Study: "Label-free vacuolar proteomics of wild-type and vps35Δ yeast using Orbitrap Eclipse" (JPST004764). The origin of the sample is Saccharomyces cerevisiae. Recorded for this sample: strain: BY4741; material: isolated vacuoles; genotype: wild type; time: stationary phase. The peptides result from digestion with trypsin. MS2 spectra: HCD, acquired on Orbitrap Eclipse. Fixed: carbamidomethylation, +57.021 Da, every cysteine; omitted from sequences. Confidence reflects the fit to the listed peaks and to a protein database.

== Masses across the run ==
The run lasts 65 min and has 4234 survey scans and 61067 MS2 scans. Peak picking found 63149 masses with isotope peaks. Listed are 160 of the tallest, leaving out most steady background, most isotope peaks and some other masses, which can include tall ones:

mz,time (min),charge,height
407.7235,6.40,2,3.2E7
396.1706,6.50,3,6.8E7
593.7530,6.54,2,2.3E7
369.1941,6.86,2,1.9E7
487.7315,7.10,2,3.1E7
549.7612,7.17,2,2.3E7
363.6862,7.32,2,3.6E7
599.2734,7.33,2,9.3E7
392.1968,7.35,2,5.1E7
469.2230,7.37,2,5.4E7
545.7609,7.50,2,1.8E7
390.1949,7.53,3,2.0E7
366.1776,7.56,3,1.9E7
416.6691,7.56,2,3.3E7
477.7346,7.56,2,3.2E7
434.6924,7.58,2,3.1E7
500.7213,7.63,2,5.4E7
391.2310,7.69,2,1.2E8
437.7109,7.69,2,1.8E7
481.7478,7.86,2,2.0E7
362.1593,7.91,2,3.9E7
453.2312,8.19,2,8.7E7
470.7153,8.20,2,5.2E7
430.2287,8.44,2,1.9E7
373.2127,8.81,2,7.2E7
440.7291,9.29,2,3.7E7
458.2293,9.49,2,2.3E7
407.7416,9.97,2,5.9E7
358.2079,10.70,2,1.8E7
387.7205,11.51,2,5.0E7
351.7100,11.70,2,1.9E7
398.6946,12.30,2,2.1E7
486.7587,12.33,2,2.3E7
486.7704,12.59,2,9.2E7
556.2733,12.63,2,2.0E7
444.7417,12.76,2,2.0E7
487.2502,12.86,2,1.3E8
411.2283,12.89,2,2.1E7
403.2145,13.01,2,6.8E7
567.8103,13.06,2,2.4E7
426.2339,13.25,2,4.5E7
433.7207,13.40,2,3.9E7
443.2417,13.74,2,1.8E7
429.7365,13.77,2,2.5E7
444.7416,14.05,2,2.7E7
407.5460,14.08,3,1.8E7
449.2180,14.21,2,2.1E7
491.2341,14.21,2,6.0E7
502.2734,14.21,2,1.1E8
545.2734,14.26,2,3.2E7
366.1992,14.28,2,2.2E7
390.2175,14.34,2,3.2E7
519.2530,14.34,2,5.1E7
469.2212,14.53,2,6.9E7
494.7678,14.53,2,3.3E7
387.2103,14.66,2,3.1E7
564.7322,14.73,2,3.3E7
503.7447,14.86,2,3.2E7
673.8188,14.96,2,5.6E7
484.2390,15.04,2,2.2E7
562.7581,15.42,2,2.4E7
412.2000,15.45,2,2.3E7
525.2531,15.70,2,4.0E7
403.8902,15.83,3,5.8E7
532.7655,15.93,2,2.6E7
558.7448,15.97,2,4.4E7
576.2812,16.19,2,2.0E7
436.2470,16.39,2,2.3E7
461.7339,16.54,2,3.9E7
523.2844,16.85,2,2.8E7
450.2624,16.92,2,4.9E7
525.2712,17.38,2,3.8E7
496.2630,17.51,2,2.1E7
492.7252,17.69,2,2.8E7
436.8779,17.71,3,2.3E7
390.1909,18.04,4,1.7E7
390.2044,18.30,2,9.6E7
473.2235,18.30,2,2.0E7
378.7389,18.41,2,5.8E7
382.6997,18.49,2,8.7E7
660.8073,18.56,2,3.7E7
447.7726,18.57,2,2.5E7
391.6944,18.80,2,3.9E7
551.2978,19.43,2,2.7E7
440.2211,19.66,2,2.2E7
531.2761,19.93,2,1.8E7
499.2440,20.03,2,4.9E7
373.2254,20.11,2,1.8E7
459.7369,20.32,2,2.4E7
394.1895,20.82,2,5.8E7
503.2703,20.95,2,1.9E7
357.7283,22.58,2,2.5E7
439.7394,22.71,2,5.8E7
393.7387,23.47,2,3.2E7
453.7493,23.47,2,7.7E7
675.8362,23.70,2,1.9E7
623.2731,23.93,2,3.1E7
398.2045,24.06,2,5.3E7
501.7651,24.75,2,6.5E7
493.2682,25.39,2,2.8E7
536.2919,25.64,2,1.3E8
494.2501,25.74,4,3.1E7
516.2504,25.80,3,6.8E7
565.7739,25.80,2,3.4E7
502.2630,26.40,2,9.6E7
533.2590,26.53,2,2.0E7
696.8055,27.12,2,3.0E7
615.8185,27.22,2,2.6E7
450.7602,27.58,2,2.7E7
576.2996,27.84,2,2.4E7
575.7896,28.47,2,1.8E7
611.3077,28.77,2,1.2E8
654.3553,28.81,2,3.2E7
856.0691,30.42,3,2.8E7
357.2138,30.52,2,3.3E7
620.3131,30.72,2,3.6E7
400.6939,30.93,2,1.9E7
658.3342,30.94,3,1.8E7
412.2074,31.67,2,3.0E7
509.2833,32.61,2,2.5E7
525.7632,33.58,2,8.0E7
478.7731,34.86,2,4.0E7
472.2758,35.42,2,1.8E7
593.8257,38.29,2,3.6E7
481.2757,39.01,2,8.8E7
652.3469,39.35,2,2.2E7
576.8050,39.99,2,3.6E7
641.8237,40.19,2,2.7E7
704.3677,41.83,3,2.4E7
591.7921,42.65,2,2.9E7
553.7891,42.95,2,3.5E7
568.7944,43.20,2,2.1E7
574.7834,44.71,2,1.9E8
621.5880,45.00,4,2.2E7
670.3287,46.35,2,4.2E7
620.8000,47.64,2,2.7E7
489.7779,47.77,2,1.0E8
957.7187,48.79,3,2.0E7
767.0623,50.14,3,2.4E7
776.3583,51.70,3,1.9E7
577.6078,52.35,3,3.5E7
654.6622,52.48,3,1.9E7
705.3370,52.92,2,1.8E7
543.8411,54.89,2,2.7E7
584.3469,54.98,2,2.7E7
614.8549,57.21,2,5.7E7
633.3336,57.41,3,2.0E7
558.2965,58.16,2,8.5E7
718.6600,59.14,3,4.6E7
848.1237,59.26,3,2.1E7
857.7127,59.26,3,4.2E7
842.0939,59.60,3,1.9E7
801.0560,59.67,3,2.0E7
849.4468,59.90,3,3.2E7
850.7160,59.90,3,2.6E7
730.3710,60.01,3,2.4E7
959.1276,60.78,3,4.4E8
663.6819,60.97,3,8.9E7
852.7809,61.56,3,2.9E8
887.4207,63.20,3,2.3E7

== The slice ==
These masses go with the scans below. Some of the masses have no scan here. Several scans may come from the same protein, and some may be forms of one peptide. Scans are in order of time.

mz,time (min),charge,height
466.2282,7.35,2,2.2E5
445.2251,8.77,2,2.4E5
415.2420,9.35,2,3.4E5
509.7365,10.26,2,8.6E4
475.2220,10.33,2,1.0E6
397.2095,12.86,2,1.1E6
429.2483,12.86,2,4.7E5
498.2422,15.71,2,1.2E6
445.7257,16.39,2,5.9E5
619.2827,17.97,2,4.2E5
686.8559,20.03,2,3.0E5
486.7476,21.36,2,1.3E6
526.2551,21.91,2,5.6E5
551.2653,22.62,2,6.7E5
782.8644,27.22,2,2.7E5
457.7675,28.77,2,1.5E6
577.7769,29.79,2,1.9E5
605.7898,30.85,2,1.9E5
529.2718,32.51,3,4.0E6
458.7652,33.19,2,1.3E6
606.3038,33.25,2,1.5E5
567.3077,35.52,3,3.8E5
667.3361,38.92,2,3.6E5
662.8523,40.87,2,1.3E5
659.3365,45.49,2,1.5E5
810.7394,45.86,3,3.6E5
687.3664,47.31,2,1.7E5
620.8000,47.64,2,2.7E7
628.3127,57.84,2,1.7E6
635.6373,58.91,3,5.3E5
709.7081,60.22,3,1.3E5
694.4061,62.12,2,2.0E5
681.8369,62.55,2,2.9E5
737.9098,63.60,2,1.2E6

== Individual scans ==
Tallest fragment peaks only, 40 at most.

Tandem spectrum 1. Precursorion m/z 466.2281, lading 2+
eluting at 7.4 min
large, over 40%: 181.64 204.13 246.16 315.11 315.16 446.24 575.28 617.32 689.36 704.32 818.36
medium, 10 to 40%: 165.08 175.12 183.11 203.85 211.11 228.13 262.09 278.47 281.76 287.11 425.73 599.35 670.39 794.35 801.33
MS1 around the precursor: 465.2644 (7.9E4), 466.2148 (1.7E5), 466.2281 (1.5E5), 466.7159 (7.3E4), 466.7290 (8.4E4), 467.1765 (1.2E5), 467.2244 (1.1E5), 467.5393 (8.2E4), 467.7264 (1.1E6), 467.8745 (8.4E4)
Marked peaks: 175.12 [y1+] | 246.16 [y2+] | 446.24 [y4+] | 575.28 [y5+] | 704.32 [y6+] | 818.36 [y7+] | 228.13 [b2+] | 801.33 [y7-NH3+] | 211.11 [b2-NH3+]
Proposed sequence: LNEEAEAR
How sure: 0.99
Could also be: -
Protein: Large ribosomal subunit protein eL19A (RPL19A, P0CX82)

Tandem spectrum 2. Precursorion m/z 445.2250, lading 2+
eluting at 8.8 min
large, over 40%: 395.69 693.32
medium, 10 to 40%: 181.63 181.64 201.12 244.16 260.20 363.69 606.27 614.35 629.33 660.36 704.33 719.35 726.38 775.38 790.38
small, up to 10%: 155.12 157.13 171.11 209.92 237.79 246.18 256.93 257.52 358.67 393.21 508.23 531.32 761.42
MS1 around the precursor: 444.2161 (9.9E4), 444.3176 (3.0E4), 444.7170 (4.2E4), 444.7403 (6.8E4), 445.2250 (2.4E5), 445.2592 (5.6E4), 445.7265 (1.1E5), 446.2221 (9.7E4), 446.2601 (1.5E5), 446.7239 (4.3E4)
Marked peaks: 246.18 [y2+] | 393.21 [y3+] | 693.32 [y6+] | 790.38 [y7+] | 395.69 [y7++] | 726.38 [y7-CH4SO+] | 363.69 [y7-CH4SO++]
Proposed sequence: VPGQDM[Oxidation]VK
How sure: 0.95
Could also be: -
Protein: Probable electron transfer flavoprotein-ubiquinone oxidoreductase, mitochondrial (CIR2, Q08822)

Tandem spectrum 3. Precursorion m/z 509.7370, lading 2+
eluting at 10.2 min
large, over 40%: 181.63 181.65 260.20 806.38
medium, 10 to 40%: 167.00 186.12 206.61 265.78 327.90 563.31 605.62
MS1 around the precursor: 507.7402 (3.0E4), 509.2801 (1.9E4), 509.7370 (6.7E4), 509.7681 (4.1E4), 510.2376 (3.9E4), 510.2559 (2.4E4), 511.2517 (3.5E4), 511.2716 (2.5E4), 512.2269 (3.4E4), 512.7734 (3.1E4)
Marked peaks: 260.20 [y2+] | 563.31 [y5+] | 806.38 [y7+]
Proposed sequence: DPNETSDLK
How sure: 0.80
Could also be: something unlisted [0.20]
Protein: RuvB-like protein 2 (RVB2, Q12464), if the peptide is right

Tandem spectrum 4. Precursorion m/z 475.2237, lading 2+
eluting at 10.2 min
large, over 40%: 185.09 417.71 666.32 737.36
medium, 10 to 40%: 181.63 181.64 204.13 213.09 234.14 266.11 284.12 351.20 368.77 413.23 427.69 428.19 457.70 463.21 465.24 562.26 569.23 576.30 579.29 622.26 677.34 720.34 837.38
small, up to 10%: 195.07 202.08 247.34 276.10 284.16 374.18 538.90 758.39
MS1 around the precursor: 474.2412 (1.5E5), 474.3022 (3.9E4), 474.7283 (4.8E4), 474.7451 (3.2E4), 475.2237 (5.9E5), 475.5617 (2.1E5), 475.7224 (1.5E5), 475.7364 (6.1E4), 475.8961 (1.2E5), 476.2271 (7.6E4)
Marked peaks: 204.13 [y2+] | 351.20 [y3+] | 465.24 [y4+] | 579.29 [y5+] | 666.32 [y6+] | 737.36 [y7+] | 417.71 [y8++] | 213.09 [b2+] | 284.12 [b3+] | 562.26 [y5-NH3+] | 195.07 [b2-H2O+] | 266.11 [b3-H2O+] | 185.09 [a2+] | 202.08 [internal-SN]
Proposed sequence: DPASNNFGK
How sure: 0.99
Could also be: -
Protein: Vacuolar membrane protein PEP3 (PEP3, P27801)

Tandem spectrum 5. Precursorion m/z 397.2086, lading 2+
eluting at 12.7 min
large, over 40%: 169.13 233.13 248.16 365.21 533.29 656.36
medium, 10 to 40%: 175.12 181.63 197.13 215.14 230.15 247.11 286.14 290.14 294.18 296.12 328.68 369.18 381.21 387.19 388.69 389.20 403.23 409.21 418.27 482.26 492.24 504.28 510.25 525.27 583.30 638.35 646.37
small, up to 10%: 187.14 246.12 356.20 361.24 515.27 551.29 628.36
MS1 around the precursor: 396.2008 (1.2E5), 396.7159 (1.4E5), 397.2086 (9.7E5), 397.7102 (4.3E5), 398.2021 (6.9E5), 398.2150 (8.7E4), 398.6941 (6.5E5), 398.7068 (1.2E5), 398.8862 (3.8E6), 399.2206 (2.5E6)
Marked peaks: 248.16 [y2+] | 361.24 [y3+] | 418.27 [y4+] | 533.29 [y5+] | 646.37 [y6+] | 230.15 [y2-H2O+] | 515.27 [y5-H2O+] | 628.36 [y6-H2O+] | 197.13 [b2-CH4SO+] | 369.18 [b4-CH4SO+] | 482.26 [b5-CH4SO+] | 583.30 [b6-CH4SO+] | 233.13 [a2+] | 365.21 [precursor-CH4SO++] | 388.69 [precursor-NH3++] | 286.14 [internal-IDG] | 387.19 [internal-DGLT]
Proposed sequence: M[Oxidation]IDGLTK
How sure: 0.99
Could also be: -
Protein: RuvB-like protein 2 (RVB2, Q12464)

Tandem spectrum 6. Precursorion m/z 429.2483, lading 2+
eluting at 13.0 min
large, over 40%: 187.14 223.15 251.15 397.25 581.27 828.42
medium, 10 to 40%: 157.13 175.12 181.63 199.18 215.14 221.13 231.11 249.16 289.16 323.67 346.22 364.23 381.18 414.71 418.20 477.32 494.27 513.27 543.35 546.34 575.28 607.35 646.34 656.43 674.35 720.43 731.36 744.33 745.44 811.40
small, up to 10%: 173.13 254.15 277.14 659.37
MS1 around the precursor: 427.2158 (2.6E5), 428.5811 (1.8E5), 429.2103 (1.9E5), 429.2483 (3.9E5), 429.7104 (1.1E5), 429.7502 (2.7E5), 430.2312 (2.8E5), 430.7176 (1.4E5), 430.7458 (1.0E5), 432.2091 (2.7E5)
Marked peaks: 381.18 [y3+] | 494.27 [y4+] | 607.35 [y5+] | 720.43 [y6+] | 251.15 [b2+] | 364.23 [b3+] | 477.32 [b4+] | 543.35 [y5-CH4SO+] | 656.43 [y6-CH4SO+] | 346.22 [b3-H2O+] | 546.34 [b5-H2O+] | 223.15 [a2+] | 397.25 [precursor-CH4SO++]
Proposed sequence: HLLLSM[Oxidation]K
How sure: 0.99
Could also be: -
Protein: Vacuolar membrane protein PEP3 (PEP3, P27801)
Likely co-fragmented peptide: TILKPGVEANNK/3 at m/z 428.58, with 215.14 [b2+] | 575.28 [y5+] | 674.35 [y6+] | 731.36 [y7+] | 828.42 [y8+]

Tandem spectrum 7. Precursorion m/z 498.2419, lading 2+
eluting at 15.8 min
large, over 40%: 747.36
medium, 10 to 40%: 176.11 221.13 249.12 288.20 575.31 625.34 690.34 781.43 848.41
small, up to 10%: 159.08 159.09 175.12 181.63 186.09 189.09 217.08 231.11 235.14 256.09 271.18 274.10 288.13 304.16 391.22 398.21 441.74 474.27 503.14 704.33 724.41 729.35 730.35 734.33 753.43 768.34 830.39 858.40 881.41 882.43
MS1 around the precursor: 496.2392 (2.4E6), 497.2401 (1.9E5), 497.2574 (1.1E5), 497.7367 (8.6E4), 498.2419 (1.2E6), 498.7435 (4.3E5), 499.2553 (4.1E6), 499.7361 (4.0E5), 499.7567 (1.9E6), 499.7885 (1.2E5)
Marked peaks: 175.12 [y1+] | 288.20 [y2+] | 474.27 [y4+] | 575.31 [y5+] | 690.34 [y6+] | 747.36 [y7+] | 848.41 [y8+] | 249.12 [b2+] | 271.18 [y2-NH3+] | 729.35 [y7-H2O+] | 830.39 [y8-H2O+] | 231.11 [b2-H2O+] | 288.13 [b3-H2O+] | 221.13 [a2+] | 159.08 [internal-TG] | 189.09 [internal-DT-CO] | 217.08 [internal-DT] | 256.09 [internal-TGD-H2O] | 274.10 [internal-TGD]
Proposed sequence: FTGDTGEIR
How sure: 0.99
Could also be: -
Protein: RuvB-like protein 2 (RVB2, Q12464)

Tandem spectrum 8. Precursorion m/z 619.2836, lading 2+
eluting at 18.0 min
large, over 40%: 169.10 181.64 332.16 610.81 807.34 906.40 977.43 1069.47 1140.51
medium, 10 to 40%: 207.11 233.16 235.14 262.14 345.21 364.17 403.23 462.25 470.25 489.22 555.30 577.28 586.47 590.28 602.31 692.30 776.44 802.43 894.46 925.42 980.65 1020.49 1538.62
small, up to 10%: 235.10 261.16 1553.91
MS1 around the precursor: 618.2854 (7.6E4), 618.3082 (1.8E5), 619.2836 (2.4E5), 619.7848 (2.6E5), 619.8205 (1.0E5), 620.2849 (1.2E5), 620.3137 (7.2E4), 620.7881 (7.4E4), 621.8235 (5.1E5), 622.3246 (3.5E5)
Marked peaks: 262.14 [y2+] | 462.25 [y4+] | 577.28 [y5+] | 692.30 [y6+] | 807.34 [y7+] | 906.40 [y8+] | 1069.47 [y9+] | 1140.51 [y10+] | 169.10 [b2+] | 332.16 [b3+]
Proposed sequence: PAYVDDDTVDK
How sure: 0.99
Could also be: -
Protein: Glucose-6-phosphate 1-dehydrogenase (ZWF1, P11412)

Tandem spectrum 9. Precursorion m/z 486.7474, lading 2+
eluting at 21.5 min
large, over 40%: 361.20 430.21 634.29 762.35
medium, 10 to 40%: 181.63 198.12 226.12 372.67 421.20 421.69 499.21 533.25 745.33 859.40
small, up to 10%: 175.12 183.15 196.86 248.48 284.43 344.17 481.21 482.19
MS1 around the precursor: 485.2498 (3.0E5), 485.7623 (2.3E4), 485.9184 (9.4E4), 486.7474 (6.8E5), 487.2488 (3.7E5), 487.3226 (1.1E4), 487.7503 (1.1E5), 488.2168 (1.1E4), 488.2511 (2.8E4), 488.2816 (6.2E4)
Marked peaks: 175.12 [y1+] | 361.20 [y2+] | 533.25 [y4+] | 634.29 [y5+] | 762.35 [y6+] | 859.40 [y7+] | 430.21 [y7++] | 344.17 [y2-NH3+] | 745.33 [y6-NH3+] | 372.67 [y6-H2O++] | 421.20 [y7-H2O++] | 421.69 [y7-NH3++] | 183.15 [a2+] | 198.12 [internal-PQ-CO] | 226.12 [internal-PQ] | 499.21 [internal-PQTGD]
Proposed sequence: IPQTGDWR
How sure: 0.99
Could also be: -
Protein: Putative lipase ATG15 (ATG15, P25641)

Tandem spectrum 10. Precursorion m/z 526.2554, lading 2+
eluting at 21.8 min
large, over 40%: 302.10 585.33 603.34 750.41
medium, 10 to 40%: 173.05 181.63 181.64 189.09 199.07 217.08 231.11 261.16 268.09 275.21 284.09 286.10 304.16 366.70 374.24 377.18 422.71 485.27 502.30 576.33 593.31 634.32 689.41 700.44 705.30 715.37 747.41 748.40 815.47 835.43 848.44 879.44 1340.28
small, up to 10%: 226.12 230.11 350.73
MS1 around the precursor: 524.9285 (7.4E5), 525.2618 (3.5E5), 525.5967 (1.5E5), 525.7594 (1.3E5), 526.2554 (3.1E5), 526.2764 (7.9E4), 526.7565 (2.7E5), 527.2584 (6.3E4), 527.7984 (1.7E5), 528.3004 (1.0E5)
Marked peaks: 261.16 [y2+] | 374.24 [y3+] | 502.30 [y4+] | 603.34 [y5+] | 750.41 [y6+] | 173.05 [b2+] | 302.10 [b3+] | 485.27 [y4-NH3+] | 585.33 [y5-H2O+] | 366.70 [y6-H2O++] | 284.09 [b3-H2O+] | 230.11 [internal-TQ] | 377.18 [internal-FTQ]
Proposed sequence: DGEFTQLNK
How sure: 0.99
Could also be: -
Protein: Vacuolar membrane protein PEP3 (PEP3, P27801)

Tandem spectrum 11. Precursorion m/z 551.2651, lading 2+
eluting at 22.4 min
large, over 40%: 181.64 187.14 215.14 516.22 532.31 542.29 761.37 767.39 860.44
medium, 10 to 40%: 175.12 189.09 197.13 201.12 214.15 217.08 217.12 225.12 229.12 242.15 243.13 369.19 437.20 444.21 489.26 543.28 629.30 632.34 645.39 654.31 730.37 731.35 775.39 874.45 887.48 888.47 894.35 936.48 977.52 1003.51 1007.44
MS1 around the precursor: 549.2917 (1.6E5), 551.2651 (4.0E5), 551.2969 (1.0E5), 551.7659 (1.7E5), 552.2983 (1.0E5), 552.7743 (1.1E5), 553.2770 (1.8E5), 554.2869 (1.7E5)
Marked peaks: 369.19 [y3+] | 516.22 [y4+] | 629.30 [y5+] | 243.13 [b2+] | 225.12 [b2-H2O+] | 215.14 [a2+]
Proposed sequence: ELETIM[Oxidation]NVH
How sure: 0.85
Could also be: something unlisted [0.15]
Protein: Vacuolar membrane protein PEP3 (PEP3, P27801)

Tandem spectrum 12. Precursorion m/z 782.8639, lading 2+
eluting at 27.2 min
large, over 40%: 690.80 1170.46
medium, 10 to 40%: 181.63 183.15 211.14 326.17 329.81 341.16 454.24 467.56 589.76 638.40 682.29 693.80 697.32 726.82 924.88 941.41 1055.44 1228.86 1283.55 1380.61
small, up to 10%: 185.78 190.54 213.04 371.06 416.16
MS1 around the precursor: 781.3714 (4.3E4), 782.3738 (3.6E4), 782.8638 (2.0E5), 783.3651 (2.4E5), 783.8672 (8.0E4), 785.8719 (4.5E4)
Marked peaks: 341.16 [y3+] | 454.24 [y4+] | 697.32 [y6+] | 1055.44 [y9+] | 1170.46 [y10+] | 1283.55 [y11+] | 1380.61 [y12+] | 690.80 [y12++] | 682.29 [y12-NH3++] | 183.15 [internal-PI-CO] | 211.14 [internal-PI] | 326.17 [internal-PID]
Proposed sequence: IAPIDDNENELHGQ
How sure: 0.99
Could also be: -
Protein: Major facilitator superfamily domain-containing protein YCR023C (YCR023C, P25351)

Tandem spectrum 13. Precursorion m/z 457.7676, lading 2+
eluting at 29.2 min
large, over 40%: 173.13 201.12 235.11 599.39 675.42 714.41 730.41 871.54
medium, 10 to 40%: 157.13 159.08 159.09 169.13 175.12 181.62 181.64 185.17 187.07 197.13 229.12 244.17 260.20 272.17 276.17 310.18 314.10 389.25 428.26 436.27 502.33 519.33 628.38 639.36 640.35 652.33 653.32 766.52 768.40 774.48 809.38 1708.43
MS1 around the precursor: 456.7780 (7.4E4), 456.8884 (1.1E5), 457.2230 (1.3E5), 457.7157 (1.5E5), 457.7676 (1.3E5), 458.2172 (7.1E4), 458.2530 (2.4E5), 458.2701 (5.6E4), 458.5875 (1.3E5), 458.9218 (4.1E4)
Marked peaks: 175.12 [y1+] | 276.17 [y2+] | 389.25 [y3+] | 502.33 [y4+] | 599.39 [y5+] | 714.41 [y6+] | 201.12 [b2+] | 639.36 [b6+] | 173.13 [a2+]
Proposed sequence: SIDPILTR
How sure: 0.99
Could also be: -
Protein: Major facilitator superfamily domain-containing protein YCR023C (YCR023C, P25351)

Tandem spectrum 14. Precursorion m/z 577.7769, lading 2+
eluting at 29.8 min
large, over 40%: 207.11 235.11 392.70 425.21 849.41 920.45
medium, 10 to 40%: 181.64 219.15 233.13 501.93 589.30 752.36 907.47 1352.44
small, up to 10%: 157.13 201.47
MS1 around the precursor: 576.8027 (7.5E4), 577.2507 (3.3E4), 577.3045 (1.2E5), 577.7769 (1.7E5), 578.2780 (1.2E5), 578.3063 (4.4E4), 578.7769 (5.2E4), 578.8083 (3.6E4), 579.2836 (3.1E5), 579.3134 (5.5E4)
Marked peaks: 589.30 [y5+] | 752.36 [y6+] | 849.41 [y7+] | 425.21 [y7++] | 920.45 [y8+] | 235.11 [b2+] | 207.11 [a2+]
Proposed sequence: AYAPYDDLAR
How sure: 0.90
Could also be: -
Protein: Ubiquitin carboxyl-terminal hydrolase 15 (UBP15, P50101)

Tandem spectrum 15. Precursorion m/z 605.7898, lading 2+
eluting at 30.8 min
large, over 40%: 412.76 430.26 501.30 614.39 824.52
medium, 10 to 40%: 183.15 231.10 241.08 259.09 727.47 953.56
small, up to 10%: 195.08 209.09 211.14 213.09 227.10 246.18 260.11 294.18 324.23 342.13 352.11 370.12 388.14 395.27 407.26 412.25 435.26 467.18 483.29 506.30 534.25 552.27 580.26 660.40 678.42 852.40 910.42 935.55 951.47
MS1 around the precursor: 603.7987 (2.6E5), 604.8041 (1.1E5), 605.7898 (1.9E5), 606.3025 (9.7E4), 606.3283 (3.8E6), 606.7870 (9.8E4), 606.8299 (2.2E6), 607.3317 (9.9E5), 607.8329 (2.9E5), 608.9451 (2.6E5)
Marked peaks: 852.40 [y7+] | 951.47 [y8+] | 260.11 [b2+]
Proposed sequence: VCVYDVVNDK
How sure: 0.60
Could also be: something unlisted [0.40]
Protein: Putative lipase ATG15 (ATG15, P25641), if the peptide is right

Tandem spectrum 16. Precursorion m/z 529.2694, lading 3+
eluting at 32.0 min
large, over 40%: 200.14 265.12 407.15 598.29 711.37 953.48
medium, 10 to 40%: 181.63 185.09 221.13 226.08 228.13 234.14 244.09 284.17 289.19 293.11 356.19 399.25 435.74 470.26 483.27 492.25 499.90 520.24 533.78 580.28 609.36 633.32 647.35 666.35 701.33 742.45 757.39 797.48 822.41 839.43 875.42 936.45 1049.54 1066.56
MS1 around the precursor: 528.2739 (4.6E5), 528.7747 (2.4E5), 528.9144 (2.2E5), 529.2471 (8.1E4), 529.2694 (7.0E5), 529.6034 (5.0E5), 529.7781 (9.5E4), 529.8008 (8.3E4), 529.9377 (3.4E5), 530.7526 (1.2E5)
Marked peaks: 284.17 [y2+] | 483.27 [y4+] | 598.29 [y5+] | 711.37 [y6+] | 356.19 [y6++] | 839.43 [y7+] | 953.48 [y8+] | 1066.56 [y9+] | 533.78 [y9++] | 647.35 [y11++] | 293.11 [b2+] | 407.15 [b3+] | 520.24 [b4+] | 633.32 [b5+] | 875.42 [b7+] | 580.28 [y5-H2O+] | 822.41 [y7-NH3+] | 936.45 [y8-NH3+] | 1049.54 [y9-NH3+] | 265.12 [a2+] | 492.25 [a4+] | 200.14 [internal-NI-CO] | 226.08 [internal-EN-H2O] | 228.13 [internal-NI] | 244.09 [internal-EN]
Proposed sequence: YENIINQIDAQHK
How sure: 0.99
Could also be: -
Protein: Protein SSO2 (SSO2, P39926)

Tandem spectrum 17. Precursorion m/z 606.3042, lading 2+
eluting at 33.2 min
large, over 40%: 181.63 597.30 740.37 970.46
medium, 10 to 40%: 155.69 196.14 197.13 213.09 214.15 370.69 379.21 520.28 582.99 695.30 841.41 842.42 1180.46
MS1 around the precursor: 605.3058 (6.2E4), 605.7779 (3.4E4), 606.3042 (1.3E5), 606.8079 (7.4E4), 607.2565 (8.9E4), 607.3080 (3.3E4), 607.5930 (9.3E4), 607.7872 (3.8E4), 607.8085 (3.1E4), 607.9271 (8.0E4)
Marked peaks: 379.21 [y3+] | 740.37 [y6+] | 370.69 [y6++] | 841.41 [y7+] | 970.46 [y8+] | 214.15 [a2+] | 597.30 [precursor-H2O++]
Proposed sequence: QLETPTYGFR
How sure: 0.85
Could also be: something unlisted [0.15]
Protein: Uncharacterized protein YMR295C (YMR295C, Q03559)

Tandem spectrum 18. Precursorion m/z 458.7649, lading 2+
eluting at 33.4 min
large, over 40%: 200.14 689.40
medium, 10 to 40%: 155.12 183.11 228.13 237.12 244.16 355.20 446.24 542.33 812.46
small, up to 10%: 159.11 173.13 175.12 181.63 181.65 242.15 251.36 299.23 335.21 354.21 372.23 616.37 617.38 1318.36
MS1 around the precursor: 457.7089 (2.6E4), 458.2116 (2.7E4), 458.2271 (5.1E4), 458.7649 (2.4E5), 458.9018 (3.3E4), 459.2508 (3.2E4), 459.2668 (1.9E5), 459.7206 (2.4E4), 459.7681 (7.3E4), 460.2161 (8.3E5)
Marked peaks: 244.16 [y2+] | 372.23 [y3+] | 542.33 [y5+] | 689.40 [y6+] | 228.13 [b2+] | 354.21 [y3-H2O+] | 355.20 [y3-NH3+] | 200.14 [a2+] | 242.15 [internal-IQ] | 446.24 [internal-FGIQ]
Proposed sequence: NIFGIQPK
How sure: 0.80
Could also be: something unlisted [0.20]
Protein: Major facilitator superfamily domain-containing protein YCR023C (YCR023C, P25351), if the peptide is right

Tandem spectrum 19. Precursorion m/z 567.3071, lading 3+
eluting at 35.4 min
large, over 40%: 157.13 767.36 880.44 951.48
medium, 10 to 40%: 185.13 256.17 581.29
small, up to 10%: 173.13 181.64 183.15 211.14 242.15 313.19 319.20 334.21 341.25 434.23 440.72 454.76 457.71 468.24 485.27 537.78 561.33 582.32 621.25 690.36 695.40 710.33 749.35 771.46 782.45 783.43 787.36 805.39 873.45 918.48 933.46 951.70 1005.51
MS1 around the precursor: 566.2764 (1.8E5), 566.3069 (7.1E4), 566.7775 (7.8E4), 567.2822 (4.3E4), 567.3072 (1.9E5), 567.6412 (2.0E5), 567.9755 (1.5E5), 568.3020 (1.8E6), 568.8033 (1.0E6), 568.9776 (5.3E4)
Marked peaks: 561.33 [y5+] | 690.36 [y6+] | 805.39 [y7+] | 918.48 [y8+] | 1005.51 [y9+] | 485.27 [b4+] | 582.32 [b5+] | 695.40 [b6+] | 782.45 [b7+] | 468.24 [b4-NH3+]
Proposed sequence: KIDQPISIDETELAK
How sure: 0.90
Could also be: -
Protein: Vacuolar membrane protein PEP3 (PEP3, P27801)

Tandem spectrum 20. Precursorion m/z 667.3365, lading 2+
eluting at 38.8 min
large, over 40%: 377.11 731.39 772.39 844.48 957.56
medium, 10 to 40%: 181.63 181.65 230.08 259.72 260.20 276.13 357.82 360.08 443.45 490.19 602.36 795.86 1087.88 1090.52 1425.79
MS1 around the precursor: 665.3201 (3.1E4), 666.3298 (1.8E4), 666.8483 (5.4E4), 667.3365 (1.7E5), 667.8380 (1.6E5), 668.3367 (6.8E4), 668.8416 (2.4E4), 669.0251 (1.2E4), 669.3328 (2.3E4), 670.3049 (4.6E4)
Marked peaks: 260.20 [y2+] | 602.36 [y5+] | 731.39 [y6+] | 844.48 [y7+] | 957.56 [y8+] | 230.08 [b2+] | 377.11 [b3+] | 490.19 [b4+] | 360.08 [b3-NH3+]
Proposed sequence: NDM[Oxidation]ILENDIIK
How sure: 0.99
Could also be: -
Protein: Vacuolar membrane protein PEP3 (PEP3, P27801)

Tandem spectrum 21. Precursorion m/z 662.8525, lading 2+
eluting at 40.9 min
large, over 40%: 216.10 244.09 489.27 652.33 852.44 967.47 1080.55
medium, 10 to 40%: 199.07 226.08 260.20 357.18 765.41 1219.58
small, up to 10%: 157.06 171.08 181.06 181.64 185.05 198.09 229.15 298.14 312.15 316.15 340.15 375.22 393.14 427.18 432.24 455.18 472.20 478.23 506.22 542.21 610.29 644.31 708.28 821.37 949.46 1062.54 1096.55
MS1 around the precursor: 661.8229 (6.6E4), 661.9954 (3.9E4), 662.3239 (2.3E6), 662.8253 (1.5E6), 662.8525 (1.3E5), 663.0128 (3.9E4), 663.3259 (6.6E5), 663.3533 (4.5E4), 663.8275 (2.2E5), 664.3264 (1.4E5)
Marked peaks: none made
Proposed sequence: unidentified

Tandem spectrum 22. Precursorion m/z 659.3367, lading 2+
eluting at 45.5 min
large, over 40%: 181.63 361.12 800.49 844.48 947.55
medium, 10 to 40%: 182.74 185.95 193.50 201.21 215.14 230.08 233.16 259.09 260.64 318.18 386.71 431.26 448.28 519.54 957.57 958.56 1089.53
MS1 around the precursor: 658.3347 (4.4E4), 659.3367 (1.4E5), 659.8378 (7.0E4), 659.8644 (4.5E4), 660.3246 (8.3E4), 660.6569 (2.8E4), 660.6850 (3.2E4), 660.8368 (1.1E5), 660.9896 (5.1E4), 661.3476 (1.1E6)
Compared with scan 20, this peptide measures about 16.00 Da lighter. Shared peaks include scan 20's b2+, y7+ and y8+. Moved by the same mass: scan 20's b3+ to 361.12.
Marked peaks: 844.48 [y7+] | 957.57 [y8+] | 230.08 [b2+] | 361.12 [b3+]
Proposed sequence: NDMILENDIIK
How sure: 0.90
Could also be: -
Protein: Vacuolar membrane protein PEP3 (PEP3, P27801)

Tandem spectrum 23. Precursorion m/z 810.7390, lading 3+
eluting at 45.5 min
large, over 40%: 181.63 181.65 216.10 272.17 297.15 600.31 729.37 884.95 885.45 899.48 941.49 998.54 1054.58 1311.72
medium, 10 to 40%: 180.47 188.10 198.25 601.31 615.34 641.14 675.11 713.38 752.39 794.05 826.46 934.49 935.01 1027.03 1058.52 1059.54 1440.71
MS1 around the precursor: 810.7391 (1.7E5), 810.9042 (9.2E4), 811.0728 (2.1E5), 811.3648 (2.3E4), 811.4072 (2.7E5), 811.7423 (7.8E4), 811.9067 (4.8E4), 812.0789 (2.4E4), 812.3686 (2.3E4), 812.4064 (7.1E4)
Marked peaks: 272.17 [y2+] | 615.34 [y5+] | 752.39 [y6+] | 899.48 [y7+] | 998.54 [y8+] | 1440.71 [y12+] | 884.95 [y15++] | 934.49 [y16++] | 1058.52 [y18++] | 216.10 [b2+] | 297.15 [b3-H2O+] | 188.10 [a2+] | 885.45 [y15++ 13C]
Proposed sequence: NTVTM[Oxidation]VSQLNNDVVFHETIPR
How sure: 0.99
Could also be: -
Protein: Vacuolar membrane protein PEP3 (PEP3, P27801)

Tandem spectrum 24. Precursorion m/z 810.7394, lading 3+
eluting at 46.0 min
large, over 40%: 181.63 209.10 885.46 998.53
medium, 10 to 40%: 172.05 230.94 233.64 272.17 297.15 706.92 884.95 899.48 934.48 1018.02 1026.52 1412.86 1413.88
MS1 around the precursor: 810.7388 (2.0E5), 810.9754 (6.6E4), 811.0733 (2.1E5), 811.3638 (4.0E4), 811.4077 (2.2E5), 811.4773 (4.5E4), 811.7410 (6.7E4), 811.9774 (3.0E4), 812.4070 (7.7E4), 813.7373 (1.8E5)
The same precursor as scan 23 and at about the same time. Recurring here: scan 23's y2+, y7+, y8+, y15++ and y16++.
Marked peaks: 272.17 [y2+] | 899.48 [y7+] | 998.53 [y8+] | 884.95 [y15++] | 934.48 [y16++] | 297.15 [b3-H2O+] | 885.46 [y15++ 13C]
Proposed sequence: NTVTM[Oxidation]VSQLNNDVVFHETIPR
How sure: 0.90
Could also be: -
Protein: Vacuolar membrane protein PEP3 (PEP3, P27801)

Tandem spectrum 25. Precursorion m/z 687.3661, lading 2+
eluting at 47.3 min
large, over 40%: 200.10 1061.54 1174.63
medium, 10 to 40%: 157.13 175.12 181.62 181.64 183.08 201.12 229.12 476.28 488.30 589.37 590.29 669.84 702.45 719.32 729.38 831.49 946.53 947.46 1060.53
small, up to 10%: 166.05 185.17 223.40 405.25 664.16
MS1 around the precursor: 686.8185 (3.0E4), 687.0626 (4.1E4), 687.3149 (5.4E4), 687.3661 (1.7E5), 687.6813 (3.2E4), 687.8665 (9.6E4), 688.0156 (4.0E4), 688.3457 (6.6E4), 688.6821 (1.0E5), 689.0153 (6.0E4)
Marked peaks: 175.12 [y1+] | 476.28 [y4+] | 589.37 [y5+] | 702.45 [y6+] | 831.49 [y7+] | 946.53 [y8+] | 1061.54 [y9+] | 1174.63 [y10+] | 200.10 [b2+] | 183.08 [b2-NH3+] | 201.12 [internal-IS] | 229.12 [internal-LD]
Proposed sequence: AQLDDELISTIR
How sure: 0.99
Could also be: -
Protein: Ubiquitin carboxyl-terminal hydrolase 15 (UBP15, P50101)

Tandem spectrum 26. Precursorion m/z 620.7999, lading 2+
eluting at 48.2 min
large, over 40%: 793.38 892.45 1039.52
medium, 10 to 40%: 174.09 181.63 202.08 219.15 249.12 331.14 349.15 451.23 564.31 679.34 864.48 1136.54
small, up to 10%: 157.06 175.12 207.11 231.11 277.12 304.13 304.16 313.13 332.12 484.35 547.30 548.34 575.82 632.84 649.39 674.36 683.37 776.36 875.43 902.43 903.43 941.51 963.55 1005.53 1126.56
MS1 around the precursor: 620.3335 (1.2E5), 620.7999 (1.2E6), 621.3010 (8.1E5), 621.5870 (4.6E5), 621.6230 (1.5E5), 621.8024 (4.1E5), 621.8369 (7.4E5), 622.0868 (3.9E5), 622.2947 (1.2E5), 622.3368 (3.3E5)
Marked peaks: none made
Proposed sequence: unknown

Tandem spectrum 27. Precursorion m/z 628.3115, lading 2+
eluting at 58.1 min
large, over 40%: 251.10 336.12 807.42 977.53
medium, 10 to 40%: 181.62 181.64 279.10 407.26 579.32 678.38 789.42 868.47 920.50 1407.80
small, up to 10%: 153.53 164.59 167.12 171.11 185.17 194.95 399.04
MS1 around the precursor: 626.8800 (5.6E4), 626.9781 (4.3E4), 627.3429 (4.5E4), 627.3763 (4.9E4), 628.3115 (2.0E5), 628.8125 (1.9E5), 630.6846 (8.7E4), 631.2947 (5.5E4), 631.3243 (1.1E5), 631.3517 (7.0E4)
Marked peaks: 407.26 [y3+] | 579.32 [y5+] | 678.38 [y6+] | 807.42 [y7+] | 920.50 [y8+] | 977.53 [y9+] | 279.10 [b2+] | 336.12 [b3+] | 789.42 [y7-H2O+] | 251.10 [a2+] | 171.11 [internal-GL]
Proposed sequence: DYGLEVGDFIK
How sure: 0.99
Could also be: -
Protein: Major facilitator superfamily domain-containing protein YCR023C (YCR023C, P25351)

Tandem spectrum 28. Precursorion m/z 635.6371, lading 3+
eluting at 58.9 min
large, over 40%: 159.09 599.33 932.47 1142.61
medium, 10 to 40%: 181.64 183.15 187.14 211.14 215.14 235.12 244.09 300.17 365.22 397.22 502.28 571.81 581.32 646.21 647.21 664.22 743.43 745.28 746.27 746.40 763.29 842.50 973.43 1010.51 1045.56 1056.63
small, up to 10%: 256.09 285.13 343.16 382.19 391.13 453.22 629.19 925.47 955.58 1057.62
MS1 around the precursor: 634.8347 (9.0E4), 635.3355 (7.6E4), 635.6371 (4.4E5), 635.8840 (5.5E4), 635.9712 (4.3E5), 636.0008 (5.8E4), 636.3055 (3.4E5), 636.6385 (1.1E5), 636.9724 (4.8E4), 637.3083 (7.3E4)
Marked peaks: 365.22 [y3+] | 502.28 [y4+] | 599.33 [y5+] | 300.17 [y5++] | 746.40 [y6+] | 932.47 [y7+] | 1045.56 [y8+] | 1142.61 [y9+] | 571.81 [y9++] | 664.22 [b6+] | 763.29 [b7+] | 973.43 [b9+] | 256.09 [b3-H2O+] | 646.21 [b6-H2O+] | 745.28 [b7-H2O+] | 746.27 [b7-NH3+] | 183.15 [internal-PL-CO] | 211.14 [internal-PL] | 235.12 [internal-PH] | 244.09 [internal-NE] | 285.13 [internal-HF] | 343.16 [internal-NEV] | 382.19 [internal-FPH] | 391.13 [internal-M[Oxidation]NE] | 397.22 [internal-PLW] | 453.22 [internal-PHFA] | 159.09 [W immonium]
Proposed sequence: DGTM[Oxidation]NEVPLWFPHFAK
How sure: 0.99
Could also be: -
Protein: Major facilitator superfamily domain-containing protein YCR023C (YCR023C, P25351)

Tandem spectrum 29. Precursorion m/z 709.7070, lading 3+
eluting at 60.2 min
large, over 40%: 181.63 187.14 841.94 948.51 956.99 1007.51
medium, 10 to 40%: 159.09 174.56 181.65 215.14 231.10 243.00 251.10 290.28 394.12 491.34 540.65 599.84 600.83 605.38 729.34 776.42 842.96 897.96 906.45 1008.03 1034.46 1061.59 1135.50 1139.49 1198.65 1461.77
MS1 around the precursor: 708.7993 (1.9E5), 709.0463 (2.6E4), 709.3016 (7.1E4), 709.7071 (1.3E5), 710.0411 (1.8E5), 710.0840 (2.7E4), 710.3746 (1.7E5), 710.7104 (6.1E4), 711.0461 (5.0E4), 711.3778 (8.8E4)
Marked peaks: 605.38 [y5+] | 948.51 [y8+] | 1061.59 [y9+] | 1198.65 [y10+] | 599.84 [y10++] | 841.94 [y14++] | 956.99 [y16++] | 1007.51 [y17++] | 215.14 [b2+] | 897.96 [y15-NH3++] | 187.14 [a2+] | 231.10 [internal-TE]
Proposed sequence: LTTEDQIQHLEDVAVFLR
How sure: 0.90
Could also be: -
Protein: Mitochondrial zinc maintenance protein 1, mitochondrial (MZM1, Q03429)

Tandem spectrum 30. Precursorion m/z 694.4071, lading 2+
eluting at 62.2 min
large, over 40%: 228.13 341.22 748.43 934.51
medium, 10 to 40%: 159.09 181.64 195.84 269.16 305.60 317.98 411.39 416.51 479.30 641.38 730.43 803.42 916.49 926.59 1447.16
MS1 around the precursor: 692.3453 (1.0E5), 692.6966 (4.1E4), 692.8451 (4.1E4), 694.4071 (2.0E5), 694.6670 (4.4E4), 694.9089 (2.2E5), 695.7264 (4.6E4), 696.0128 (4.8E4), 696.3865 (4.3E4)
Marked peaks: 748.43 [y7+] | 934.51 [y9+] | 228.13 [b2+] | 341.22 [b3+] | 916.49 [y9-H2O+]
Proposed sequence: NLILSVLNTTATK
How sure: 0.60
Could also be: something unlisted [0.40]
Protein: Amino-acid acetyltransferase, mitochondrial (ARG2, P40360), if the peptide is right

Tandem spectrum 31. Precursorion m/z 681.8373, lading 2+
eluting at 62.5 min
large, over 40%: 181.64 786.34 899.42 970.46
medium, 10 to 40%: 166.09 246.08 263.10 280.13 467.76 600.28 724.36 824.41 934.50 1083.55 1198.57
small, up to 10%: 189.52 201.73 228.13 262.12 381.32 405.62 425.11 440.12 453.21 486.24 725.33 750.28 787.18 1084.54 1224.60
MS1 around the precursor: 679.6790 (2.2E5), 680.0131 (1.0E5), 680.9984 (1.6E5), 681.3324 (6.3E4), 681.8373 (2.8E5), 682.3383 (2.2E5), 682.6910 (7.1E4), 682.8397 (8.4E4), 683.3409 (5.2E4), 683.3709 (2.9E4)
Marked peaks: 166.09 [y1+] | 280.13 [y2+] | 453.21 [b4+] | 600.28 [b5+] | 786.34 [b7+] | 899.42 [b8+] | 970.46 [b9+] | 1083.55 [b10+] | 262.12 [y2-H2O+] | 263.10 [y2-NH3+] | 228.13 [internal-LN]
Proposed sequence: DLSHFGEIALNF
How sure: 0.99
Could also be: -
Protein: Vacuolar membrane protein PEP3 (PEP3, P27801)

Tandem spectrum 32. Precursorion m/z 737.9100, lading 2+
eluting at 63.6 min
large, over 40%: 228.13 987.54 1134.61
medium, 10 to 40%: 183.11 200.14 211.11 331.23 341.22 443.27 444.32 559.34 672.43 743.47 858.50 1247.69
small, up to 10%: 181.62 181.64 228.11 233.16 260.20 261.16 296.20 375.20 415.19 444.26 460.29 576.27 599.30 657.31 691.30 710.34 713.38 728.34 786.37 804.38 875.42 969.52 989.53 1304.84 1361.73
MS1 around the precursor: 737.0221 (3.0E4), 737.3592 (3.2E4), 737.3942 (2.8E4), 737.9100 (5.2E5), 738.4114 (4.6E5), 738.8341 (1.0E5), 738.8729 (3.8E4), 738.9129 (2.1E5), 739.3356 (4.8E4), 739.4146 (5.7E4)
Marked peaks: 260.20 [y2+] | 331.23 [y3+] | 444.32 [y4+] | 559.34 [y5+] | 672.43 [y6+] | 743.47 [y7+] | 858.50 [y8+] | 987.54 [y9+] | 1134.61 [y10+] | 1247.69 [y11+] | 1361.73 [y12+] | 228.13 [b2+] | 341.22 [b3+] | 969.52 [y9-H2O+] | 211.11 [b2-NH3+] | 786.37 [b7-NH3+] | 200.14 [a2+] | 375.20 [internal-NLF] | 415.19 [internal-DAID]
Proposed sequence: LNLFEDAIDLALK
How sure: 0.99
Could also be: -
Protein: Vacuolar membrane protein PEP3 (PEP3, P27801)

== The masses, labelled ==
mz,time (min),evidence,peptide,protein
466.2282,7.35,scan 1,LNEEAEAR,RPL19A
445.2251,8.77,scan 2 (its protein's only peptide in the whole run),VPGQDM[Oxidation]VK,CIR2 (rests on one peptide)
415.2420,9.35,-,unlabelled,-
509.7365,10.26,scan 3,DPNETSDLK (uncertain),"RVB2, if the peptide is right"
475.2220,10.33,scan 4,DPASNNFGK,PEP3
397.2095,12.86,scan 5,M[Oxidation]IDGLTK,RVB2
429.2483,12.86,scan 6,HLLLSM[Oxidation]K,PEP3
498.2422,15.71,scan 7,FTGDTGEIR,RVB2
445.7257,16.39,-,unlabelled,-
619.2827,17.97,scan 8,PAYVDDDTVDK,ZWF1
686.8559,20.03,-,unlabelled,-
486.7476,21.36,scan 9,IPQTGDWR,ATG15
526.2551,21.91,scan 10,DGEFTQLNK,PEP3
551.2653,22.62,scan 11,ELETIM[Oxidation]NVH,PEP3
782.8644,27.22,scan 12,IAPIDDNENELHGQ,YCR023C
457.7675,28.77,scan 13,SIDPILTR,YCR023C
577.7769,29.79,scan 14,AYAPYDDLAR,UBP15
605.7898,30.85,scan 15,VCVYDVVNDK (uncertain),"ATG15, if the peptide is right"
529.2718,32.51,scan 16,YENIINQIDAQHK,SSO2
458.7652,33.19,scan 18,NIFGIQPK (uncertain),"YCR023C, if the peptide is right"
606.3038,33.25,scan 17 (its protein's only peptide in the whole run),QLETPTYGFR,YMR295C (rests on one peptide)
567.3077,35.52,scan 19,KIDQPISIDETELAK,PEP3
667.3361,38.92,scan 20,NDM[Oxidation]ILENDIIK,PEP3
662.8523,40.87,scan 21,unlabelled,-
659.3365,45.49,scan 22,NDMILENDIIK,PEP3
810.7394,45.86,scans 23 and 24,NTVTM[Oxidation]VSQLNNDVVFHETIPR,PEP3
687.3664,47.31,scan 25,AQLDDELISTIR,UBP15
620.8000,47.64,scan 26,unlabelled,-
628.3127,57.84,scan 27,DYGLEVGDFIK,YCR023C
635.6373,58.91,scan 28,DGTM[Oxidation]NEVPLWFPHFAK,YCR023C
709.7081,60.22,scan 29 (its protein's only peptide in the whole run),LTTEDQIQHLEDVAVFLR,MZM1 (rests on one peptide)
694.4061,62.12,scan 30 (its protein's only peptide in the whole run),NLILSVLNTTATK (uncertain),"ARG2, if the peptide is right (rests on one peptide)"
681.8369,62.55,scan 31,DLSHFGEIALNF,PEP3
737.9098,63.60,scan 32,LNLFEDAIDLALK,PEP3

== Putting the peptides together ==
- Scans 4, 6, 10, 11, 19, 20, 22, 23, 24, 31 and 32: 9 peptides of Vacuolar membrane protein PEP3 (PEP3, P27801). These scans cover residues 59-67, 89-97, 228-236, 276-296, 396-407, 642-652, 686-698, 731-737 and 901-915 of its 918 residues.
- Scans 5 and 7: 2 peptides of RuvB-like protein 2 (RVB2, Q12464). These scans cover residues 175-181 and 258-266 of its 471 residues. Scan 3 may belong here too.
- Scans 12, 13, 27 and 28: 4 peptides of Major facilitator superfamily domain-containing protein YCR023C (YCR023C, P25351). These scans cover residues 175-190, 232-242, 303-310 and 565-578 of its 611 residues. Scan 18 may belong here too.
- Scans 14 and 25: 2 peptides of Ubiquitin carboxyl-terminal hydrolase 15 (UBP15, P50101). These scans cover residues 740-751 and 909-918 of its 1230 residues.